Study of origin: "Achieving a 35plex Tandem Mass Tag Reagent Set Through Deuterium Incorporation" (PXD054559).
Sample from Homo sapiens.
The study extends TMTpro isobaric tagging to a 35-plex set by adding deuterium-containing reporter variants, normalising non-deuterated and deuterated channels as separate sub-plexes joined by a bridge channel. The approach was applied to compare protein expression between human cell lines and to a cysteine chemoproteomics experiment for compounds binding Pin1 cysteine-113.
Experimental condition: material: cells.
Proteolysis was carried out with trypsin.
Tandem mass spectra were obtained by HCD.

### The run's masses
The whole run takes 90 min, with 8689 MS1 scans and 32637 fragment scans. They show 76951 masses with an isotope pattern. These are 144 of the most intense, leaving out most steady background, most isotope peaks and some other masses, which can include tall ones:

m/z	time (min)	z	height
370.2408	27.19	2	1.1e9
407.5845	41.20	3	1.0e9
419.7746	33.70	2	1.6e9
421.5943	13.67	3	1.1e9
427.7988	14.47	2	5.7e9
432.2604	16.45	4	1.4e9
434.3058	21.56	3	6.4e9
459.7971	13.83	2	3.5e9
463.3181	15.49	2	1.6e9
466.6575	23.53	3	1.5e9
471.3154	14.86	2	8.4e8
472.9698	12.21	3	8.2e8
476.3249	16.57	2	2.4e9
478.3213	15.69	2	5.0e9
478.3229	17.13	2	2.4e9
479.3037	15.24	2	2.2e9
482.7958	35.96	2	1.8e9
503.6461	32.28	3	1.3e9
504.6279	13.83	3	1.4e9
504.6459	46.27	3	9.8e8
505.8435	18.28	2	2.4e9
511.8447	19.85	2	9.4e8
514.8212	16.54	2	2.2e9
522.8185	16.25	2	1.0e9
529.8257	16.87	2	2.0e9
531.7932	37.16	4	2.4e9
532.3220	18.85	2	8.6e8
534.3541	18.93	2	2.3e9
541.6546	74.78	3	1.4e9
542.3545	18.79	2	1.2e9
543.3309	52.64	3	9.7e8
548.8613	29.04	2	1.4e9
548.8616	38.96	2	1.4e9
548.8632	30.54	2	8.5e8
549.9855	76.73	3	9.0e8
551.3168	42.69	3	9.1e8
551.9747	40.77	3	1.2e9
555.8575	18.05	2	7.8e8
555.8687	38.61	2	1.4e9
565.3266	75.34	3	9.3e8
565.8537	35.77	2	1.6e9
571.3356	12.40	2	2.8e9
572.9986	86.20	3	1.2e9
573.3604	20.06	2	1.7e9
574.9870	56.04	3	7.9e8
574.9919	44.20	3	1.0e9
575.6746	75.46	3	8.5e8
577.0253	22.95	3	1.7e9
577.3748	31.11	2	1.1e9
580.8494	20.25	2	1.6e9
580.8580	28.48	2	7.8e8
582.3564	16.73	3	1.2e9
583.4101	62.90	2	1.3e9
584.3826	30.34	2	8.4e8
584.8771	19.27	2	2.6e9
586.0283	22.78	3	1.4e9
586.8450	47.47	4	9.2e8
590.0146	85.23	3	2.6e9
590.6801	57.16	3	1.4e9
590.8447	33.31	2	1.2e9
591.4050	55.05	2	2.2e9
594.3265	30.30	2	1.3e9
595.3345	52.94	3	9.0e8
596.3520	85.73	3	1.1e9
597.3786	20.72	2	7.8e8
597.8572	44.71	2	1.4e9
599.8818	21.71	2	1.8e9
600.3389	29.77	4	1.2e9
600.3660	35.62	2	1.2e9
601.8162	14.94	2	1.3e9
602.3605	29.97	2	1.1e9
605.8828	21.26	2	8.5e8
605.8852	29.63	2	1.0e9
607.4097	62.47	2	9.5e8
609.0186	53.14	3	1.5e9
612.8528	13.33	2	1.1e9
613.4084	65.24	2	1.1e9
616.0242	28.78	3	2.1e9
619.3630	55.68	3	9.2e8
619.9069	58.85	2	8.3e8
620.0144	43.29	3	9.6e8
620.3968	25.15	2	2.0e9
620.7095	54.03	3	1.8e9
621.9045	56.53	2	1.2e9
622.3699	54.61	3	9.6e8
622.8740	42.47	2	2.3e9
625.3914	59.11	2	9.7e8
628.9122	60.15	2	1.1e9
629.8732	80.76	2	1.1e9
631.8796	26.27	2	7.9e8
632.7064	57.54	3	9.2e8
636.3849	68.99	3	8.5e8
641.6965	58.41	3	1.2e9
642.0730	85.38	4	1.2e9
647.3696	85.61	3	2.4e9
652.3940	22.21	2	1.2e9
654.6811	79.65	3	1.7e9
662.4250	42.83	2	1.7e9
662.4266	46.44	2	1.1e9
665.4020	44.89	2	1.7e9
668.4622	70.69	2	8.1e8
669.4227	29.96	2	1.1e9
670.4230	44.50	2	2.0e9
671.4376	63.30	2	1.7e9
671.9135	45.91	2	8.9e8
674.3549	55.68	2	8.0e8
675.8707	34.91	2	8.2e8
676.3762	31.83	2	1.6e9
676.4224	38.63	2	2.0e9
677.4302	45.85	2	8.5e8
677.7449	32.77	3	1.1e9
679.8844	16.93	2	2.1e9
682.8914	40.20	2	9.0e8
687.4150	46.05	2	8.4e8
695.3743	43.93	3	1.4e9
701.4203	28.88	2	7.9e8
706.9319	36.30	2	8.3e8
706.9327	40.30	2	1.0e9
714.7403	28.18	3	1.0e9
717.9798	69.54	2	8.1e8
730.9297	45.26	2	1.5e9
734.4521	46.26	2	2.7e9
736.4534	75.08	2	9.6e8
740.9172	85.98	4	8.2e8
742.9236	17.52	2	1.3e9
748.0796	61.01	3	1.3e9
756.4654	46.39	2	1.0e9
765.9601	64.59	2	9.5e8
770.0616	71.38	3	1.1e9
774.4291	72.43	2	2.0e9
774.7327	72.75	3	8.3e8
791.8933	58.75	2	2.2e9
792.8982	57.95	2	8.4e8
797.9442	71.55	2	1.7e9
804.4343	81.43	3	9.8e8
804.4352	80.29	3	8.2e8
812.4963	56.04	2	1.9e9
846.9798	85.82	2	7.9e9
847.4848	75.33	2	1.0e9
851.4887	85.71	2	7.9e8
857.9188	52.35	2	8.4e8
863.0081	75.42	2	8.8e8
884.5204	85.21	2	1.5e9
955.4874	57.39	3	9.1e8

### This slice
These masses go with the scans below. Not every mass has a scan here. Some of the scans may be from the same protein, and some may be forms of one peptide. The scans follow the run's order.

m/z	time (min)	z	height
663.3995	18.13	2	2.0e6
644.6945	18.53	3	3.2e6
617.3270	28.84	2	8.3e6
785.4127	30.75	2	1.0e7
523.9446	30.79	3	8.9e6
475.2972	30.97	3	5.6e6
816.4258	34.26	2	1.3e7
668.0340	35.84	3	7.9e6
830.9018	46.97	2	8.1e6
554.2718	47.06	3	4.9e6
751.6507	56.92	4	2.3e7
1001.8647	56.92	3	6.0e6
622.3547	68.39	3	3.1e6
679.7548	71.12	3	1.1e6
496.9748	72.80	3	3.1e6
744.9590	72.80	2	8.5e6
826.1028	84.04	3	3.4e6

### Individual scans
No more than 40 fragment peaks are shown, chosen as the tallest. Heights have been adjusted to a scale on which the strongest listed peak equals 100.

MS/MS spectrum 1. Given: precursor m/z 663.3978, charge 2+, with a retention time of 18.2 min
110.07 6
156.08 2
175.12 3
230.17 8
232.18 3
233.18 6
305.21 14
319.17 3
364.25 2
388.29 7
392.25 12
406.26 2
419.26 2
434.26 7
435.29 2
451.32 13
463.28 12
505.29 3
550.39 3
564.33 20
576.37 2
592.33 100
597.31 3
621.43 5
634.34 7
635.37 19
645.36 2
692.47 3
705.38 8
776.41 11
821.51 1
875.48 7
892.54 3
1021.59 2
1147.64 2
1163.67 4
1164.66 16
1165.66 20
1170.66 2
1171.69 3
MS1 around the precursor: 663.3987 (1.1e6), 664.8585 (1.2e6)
Labelled peaks: 305.21 [tag ion]; 406.26 [a1]; 434.26 [b1]; 451.32 [y1]; 505.29 [b2]; 550.39 [y2]; 621.43 [y3]; 634.34 [b3]; 692.47 [y4]; 705.38 [b4]; 776.41 [b5]; 821.51 [y5]; 875.48 [b6]; 892.54 [y6]
Match: (+304.21)-EAEAAVK(+304.21), probability 0.99
Protein: Synaptotagmin-like protein 1 (SYTL1, Q8IYJ3)

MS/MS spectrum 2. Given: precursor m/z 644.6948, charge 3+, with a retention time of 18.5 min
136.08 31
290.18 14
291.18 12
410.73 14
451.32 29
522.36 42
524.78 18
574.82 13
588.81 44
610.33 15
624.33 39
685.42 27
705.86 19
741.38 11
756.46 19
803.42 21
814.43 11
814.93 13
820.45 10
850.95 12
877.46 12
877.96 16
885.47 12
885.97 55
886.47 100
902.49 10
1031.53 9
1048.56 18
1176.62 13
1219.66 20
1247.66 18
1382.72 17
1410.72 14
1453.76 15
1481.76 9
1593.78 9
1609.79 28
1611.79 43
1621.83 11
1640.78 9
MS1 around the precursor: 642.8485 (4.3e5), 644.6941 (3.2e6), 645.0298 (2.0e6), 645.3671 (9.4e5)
Labelled peaks: 136.08 [imm(Y)]; 410.73 [b4^2]; 451.32 [y1]; 522.36 [y2]; 524.78 [b6^2]; 588.81 [b7^2]; 624.33 [b8^2]; 685.42 [y3]; 705.86 [b9^2]; 741.38 [b10^2]; 756.46 [y4]; 803.42 [b4-NH3]; 820.45 [b4]; 902.49 [b5-NH3]; 1031.53 [b6-NH3]; 1048.56 [b6]; 1176.62 [b7]; 1219.66 [a8]; 1247.66 [b8]; 1382.72 [a9]; 1410.72 [b9]; 1453.76 [a10]; 1481.76 [b10]
Match: (+304.21)-ERTEVEQAYAK(+304.21), probability 0.98
Protein: Cdc42-interacting protein 4 (TRIP10, Q15642)

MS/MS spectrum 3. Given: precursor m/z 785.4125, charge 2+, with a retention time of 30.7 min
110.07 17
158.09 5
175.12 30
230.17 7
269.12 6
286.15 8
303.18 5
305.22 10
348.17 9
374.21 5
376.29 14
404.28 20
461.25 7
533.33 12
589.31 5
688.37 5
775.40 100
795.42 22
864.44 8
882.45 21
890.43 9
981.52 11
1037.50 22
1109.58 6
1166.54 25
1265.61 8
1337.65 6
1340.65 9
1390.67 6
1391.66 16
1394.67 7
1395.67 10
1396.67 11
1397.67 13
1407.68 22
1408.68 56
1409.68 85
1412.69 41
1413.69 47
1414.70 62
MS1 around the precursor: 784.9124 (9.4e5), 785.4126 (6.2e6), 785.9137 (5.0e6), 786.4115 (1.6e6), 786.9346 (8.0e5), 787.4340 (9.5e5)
Labelled peaks: 158.09 [y1-NH3]; 175.12 [y1]; 286.15 [y2-NH3]; 303.18 [y2]; 305.22 [tag ion]; 374.21 [y3]; 376.29 [a1]; 404.28 [b1]; 461.25 [y4]; 533.33 [b2]; 589.31 [y5]; 688.37 [y6]; 775.40 [y7]; 795.42 [b4]; 864.44 [b5-H2O]; 882.45 [b5]; 890.43 [y8]; 981.52 [b6]; 1037.50 [y9]; 1109.58 [b7]; 1166.54 [y10]
Match: (+304.21)-VEFDSVQSAQR, probability 0.99
Protein: Heterogeneous nuclear ribonucleoprotein L (HNRNPL, P14866)

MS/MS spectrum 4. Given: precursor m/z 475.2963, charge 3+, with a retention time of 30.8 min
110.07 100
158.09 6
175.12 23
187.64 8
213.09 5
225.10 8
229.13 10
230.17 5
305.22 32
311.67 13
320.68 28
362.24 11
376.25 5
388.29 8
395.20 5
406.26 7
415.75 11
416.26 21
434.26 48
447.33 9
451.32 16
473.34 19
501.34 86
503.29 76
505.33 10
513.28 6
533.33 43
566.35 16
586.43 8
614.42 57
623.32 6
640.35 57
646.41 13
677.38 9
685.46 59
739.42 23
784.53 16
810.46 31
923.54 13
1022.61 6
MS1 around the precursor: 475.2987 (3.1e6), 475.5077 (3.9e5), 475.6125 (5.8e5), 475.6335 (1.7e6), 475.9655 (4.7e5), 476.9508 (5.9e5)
Labelled peaks: 110.07 [imm(H)]; 158.09 [y1-NH3]; 175.12 [y1]; 225.10 [internal HS]; 229.13 [y2-NH3]; 305.22 [tag ion]; 311.67 [y6-H2O^2]; 320.68 [y6^2]; 395.20 [internal AVHS]; 416.26 [y4]; 473.34 [a2]; 501.34 [b2]; 503.29 [y5]; 533.33 [b8^2]; 586.43 [a3]; 614.42 [b3]; 623.32 [y6-NH3]; 640.35 [y6]; 685.46 [b4]; 739.42 [y7]; 784.53 [b5]; 810.46 [y8]; 923.54 [y9]; 1022.61 [y10]
Match: (+304.21)-PVIAVHSGIAR, probability 0.99
Protein: Nuclear factor 1 C-type (NFIC, P08651)

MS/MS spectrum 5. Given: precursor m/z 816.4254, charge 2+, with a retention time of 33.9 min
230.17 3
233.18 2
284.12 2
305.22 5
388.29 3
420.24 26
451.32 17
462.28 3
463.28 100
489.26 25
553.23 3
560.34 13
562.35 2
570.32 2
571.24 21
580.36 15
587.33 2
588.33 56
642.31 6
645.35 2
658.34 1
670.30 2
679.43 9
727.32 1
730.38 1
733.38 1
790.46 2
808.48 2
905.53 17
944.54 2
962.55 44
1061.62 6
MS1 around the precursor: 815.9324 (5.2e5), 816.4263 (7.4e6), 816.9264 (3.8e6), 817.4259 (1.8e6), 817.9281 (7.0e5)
Labelled peaks: 284.12 [internal GPE]; 305.22 [tag ion]; 420.24 [b1]; 451.32 [y1]; 553.23 [b2-H2O]; 562.35 [y2-H2O]; 571.24 [b2]; 580.36 [y2]; 642.31 [a3]; 670.30 [b3]; 679.43 [y3]; 727.32 [b4]; 790.46 [y4-H2O]; 808.48 [y4]; 905.53 [y5]; 944.54 [y6-H2O]; 962.55 [y6]; 1061.62 [y7]
Match: (+304.21)-DC(+47.98)VGPEVEK(+304.21), probability 0.90
Protein: Phosphoglycerate kinase 1 (PGK1, P00558)

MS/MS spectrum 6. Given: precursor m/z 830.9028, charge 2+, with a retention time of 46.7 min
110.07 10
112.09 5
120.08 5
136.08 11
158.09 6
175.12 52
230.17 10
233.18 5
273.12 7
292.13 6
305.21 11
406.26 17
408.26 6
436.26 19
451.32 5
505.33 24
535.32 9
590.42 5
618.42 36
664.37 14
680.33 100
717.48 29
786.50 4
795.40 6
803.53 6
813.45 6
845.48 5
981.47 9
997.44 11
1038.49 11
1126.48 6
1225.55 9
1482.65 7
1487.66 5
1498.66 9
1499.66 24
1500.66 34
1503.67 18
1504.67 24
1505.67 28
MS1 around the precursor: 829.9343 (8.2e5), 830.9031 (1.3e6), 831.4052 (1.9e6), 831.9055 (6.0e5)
Labelled peaks: 112.09 [imm(R-NH3)]; 136.08 [imm(Y)]; 158.09 [y1-NH3]; 175.12 [y1]; 273.12 [y2-NH3]; 292.13 [internal GYA]; 305.21 [tag ion]; 408.26 [a1]; 436.26 [b1]; 535.32 [b2]; 664.37 [b3]; 680.33 [y6]; 795.40 [b4]; 981.47 [b6]; 997.44 [y9]; 1038.49 [b7]; 1126.48 [y10]; 1225.55 [y11]
Match: (+304.21)-MVEMADGYAVDR, probability 0.99
Protein: Heterogeneous nuclear ribonucleoprotein L (HNRNPL, P14866)

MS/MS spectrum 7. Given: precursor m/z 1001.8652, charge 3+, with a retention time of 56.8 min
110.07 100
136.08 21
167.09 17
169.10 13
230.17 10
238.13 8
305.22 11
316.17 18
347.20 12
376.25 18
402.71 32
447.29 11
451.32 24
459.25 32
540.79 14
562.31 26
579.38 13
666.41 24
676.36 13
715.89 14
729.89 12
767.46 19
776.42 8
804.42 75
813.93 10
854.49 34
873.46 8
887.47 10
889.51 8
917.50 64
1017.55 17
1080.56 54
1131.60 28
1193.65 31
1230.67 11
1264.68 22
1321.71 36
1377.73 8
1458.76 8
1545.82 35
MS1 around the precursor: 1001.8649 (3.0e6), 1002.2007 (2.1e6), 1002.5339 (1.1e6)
Labelled peaks: 110.07 [imm(H)]; 136.08 [imm(Y)]; 169.10 [internal PA]; 305.22 [tag ion]; 316.17 [internal PAF]; 376.25 [b1]; 447.29 [b2]; 451.32 [y1]; 562.31 [b3]; 579.38 [y2]; 666.41 [y3]; 676.36 [b4]; 715.89 [y10-H2O^2]; 729.89 [b11^2]; 767.46 [y4]; 776.42 [a5]; 804.42 [b5]; 813.93 [b13^2]; 854.49 [y5]; 887.47 [b14^2]; 889.51 [a6]; 917.50 [b6]; 1017.55 [y6]; 1080.56 [b7]; 1131.60 [y7]; 1193.65 [b8]; 1230.67 [y8]; 1264.68 [b9]; 1321.71 [b10]; 1377.73 [y9]; 1458.76 [b11]; 1545.82 [y11]
Match: (+304.21)-AADNQIYIAGHPAFVNYSTSQK(+304.21), probability 0.99
Protein: Heterogeneous nuclear ribonucleoprotein L (HNRNPL, P14866)

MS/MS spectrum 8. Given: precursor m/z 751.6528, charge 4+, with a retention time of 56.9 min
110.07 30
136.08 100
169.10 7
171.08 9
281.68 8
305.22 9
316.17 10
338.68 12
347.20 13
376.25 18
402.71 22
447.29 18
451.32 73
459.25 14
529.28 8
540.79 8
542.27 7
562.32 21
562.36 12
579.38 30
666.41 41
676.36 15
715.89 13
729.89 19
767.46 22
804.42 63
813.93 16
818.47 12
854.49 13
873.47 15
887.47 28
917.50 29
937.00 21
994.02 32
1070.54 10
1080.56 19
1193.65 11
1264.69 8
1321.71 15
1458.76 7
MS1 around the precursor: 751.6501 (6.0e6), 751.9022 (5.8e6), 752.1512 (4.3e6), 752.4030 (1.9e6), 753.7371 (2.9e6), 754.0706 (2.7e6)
Same neutral mass as scan 7, in a different charge state and at about the same time. The peaks in common include scan 7's b11^2, b13^2, b14^2, y1, y2, y3, y4 and y5.
Labelled peaks: 110.07 [imm(H)]; 136.08 [imm(Y)]; 169.10 [internal PA]; 281.68 [y2-NH3^2]; 305.22 [tag ion]; 316.17 [internal PAF]; 376.25 [b1]; 447.29 [b2]; 451.32 [y1]; 529.28 [internal PAFVN]; 562.32 [b3]; 562.36 [y2-NH3]; 579.38 [y2]; 666.41 [y3]; 676.36 [b4]; 715.89 [y10-H2O^2]; 729.89 [b11^2]; 767.46 [y4]; 804.42 [b5]; 813.93 [b13^2]; 854.49 [y5]; 887.47 [b14^2]; 917.50 [b6]; 937.00 [b15^2]; 994.02 [b16^2]; 1080.56 [b7]; 1193.65 [b8]; 1264.69 [b9]; 1321.71 [b10]; 1458.76 [b11]
Match: (+304.21)-AADNQIYIAGHPAFVNYSTSQK(+304.21), probability 0.99
Protein: Heterogeneous nuclear ribonucleoprotein L (HNRNPL, P14866)

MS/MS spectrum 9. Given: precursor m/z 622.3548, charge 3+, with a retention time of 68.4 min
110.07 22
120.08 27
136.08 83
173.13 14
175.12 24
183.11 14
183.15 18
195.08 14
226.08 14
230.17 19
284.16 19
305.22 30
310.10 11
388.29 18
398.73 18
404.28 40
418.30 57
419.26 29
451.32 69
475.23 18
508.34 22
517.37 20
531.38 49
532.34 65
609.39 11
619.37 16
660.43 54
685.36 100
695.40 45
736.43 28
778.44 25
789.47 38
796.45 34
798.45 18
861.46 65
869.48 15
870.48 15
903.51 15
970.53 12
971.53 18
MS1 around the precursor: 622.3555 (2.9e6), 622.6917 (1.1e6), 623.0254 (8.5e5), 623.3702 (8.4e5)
Labelled peaks: 136.08 [imm(Y)]; 175.12 [y1]; 305.22 [tag ion]; 419.26 [b1]; 475.23 [y4]; 532.34 [b2]; 685.36 [y6]; 695.40 [b3]; 778.44 [b4-H2O]; 796.45 [b4]; 798.45 [y7]; 869.48 [y8]; 870.48 [y8 isotope]; 970.53 [y9]
Match: (+304.21)-NIYTVTALPIGNER, probability 0.99
Protein: Protein argonaute-1 (AGO1, Q9UL18)

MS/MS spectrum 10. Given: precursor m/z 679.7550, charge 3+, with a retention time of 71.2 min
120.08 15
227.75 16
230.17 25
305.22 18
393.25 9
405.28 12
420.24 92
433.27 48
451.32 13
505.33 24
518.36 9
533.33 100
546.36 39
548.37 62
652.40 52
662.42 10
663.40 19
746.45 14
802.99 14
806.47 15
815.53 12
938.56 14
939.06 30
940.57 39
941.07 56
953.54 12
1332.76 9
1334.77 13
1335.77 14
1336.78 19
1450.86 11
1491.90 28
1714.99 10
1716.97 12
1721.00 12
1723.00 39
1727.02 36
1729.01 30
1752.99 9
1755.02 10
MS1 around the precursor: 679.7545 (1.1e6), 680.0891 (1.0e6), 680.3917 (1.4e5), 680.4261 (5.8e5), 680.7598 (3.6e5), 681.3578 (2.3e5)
Labelled peaks: 120.08 [imm(F)]; 305.22 [tag ion]; 405.28 [a1]; 433.27 [b1]; 451.32 [y1]; 518.36 [a2]; 546.36 [b2]; 548.37 [y2]; 746.45 [y10^2]; 802.99 [y11^2]; 806.47 [b4]; 815.53 [y5]; 953.54 [b5]; 1491.90 [y10]
Match: (+304.21)-QLPYFIRPAVPK(+304.21), probability 0.99
Protein: DNA-directed RNA polymerase III subunit RPC7-like (POLR3GL, Q9BT43)

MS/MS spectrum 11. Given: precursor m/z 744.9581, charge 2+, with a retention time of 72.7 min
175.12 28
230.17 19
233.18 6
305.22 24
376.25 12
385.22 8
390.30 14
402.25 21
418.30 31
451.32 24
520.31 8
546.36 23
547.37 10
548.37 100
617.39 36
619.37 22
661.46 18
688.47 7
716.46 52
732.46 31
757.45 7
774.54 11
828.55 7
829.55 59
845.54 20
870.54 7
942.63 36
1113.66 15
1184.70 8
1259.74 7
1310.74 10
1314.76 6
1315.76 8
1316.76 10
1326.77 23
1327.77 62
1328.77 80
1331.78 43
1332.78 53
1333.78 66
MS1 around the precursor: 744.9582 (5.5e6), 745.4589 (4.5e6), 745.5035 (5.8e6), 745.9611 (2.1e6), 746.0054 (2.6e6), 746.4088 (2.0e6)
Labelled peaks: 175.12 [y1]; 305.22 [tag ion]; 376.25 [b1]; 385.22 [y3-NH3]; 402.25 [y3]; 520.31 [b3]; 619.37 [b4]; 732.46 [b5]; 757.45 [y6]; 845.54 [b6]; 870.54 [y7]; 1113.66 [y10]
Match: (+304.21)-AGSVILLENLR, probability 0.99
Protein: Phosphoglycerate kinase 1 (PGK1, P00558)

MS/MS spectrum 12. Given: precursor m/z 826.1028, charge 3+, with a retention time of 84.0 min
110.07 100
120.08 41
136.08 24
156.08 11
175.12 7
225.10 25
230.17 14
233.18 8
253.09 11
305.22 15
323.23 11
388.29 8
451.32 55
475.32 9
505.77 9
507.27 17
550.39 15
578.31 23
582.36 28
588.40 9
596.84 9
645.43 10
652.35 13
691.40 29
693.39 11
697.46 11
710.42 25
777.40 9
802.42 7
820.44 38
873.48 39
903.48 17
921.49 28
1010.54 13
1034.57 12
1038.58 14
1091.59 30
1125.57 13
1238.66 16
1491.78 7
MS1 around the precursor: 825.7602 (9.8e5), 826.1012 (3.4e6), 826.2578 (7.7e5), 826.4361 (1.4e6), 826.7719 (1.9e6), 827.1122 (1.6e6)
Labelled peaks: 110.07 [imm(H)]; 120.08 [imm(F)]; 136.08 [imm(Y)]; 225.10 [internal N(+0.98)H-CO]; 253.09 [internal N(+0.98)H]; 305.22 [tag ion]; 451.32 [y1]; 505.77 [y5^2]; 507.27 [b2]; 578.31 [b3]; 582.36 [y2]; 691.40 [b4]; 693.39 [y3-NH3]; 710.42 [y3]; 802.42 [b12^2]; 820.44 [b5]; 873.48 [y4]; 903.48 [b6-H2O]; 921.49 [b6]; 1010.54 [y5]; 1034.57 [b7]; 1091.59 [b8]; 1125.57 [y6]; 1238.66 [b9]
Match: (+304.21)-SDALETLGFLN(+0.98)HYQMK(+304.21), probability 0.99
Protein: Heterogeneous nuclear ribonucleoprotein L (HNRNPL, P14866)

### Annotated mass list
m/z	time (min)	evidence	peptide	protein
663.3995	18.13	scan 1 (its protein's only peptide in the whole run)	(+304.21)-EAEAAVK(+304.21)	SYTL1 (rests on one peptide)
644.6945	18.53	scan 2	(+304.21)-ERTEVEQAYAK(+304.21)	TRIP10
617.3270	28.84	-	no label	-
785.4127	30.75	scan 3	(+304.21)-VEFDSVQSAQR	HNRNPL
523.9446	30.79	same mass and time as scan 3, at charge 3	(+304.21)-VEFDSVQSAQR	HNRNPL
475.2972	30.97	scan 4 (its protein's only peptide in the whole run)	(+304.21)-PVIAVHSGIAR	NFIC (rests on one peptide)
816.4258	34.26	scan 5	(+304.21)-DC(+47.98)VGPEVEK(+304.21)	PGK1
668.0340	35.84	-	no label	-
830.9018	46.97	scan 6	(+304.21)-MVEMADGYAVDR	HNRNPL
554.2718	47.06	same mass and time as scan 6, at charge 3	(+304.21)-MVEMADGYAVDR	HNRNPL
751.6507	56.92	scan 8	(+304.21)-AADNQIYIAGHPAFVNYSTSQK(+304.21)	HNRNPL
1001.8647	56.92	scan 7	(+304.21)-AADNQIYIAGHPAFVNYSTSQK(+304.21)	HNRNPL
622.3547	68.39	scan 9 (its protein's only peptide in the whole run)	(+304.21)-NIYTVTALPIGNER	AGO1 (rests on one peptide)
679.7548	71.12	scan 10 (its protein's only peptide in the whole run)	(+304.21)-QLPYFIRPAVPK(+304.21)	POLR3GL (rests on one peptide)
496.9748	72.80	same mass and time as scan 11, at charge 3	(+304.21)-AGSVILLENLR	PGK1
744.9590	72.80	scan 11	(+304.21)-AGSVILLENLR	PGK1
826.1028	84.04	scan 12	(+304.21)-SDALETLGFLN(+0.98)HYQMK(+304.21)	HNRNPL

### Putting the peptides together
- Scans 3, 6, 7, 8 and 12: 4 peptides of Heterogeneous nuclear ribonucleoprotein L (HNRNPL, P14866). These scans cover residues 157-178, 236-246, 423-434 and 553-568 of its 589 residues.
- Scans 5 and 11: 2 peptides of Phosphoglycerate kinase 1 (PGK1, P00558). These scans cover residues 98-106 and 113-123 of its 417 residues.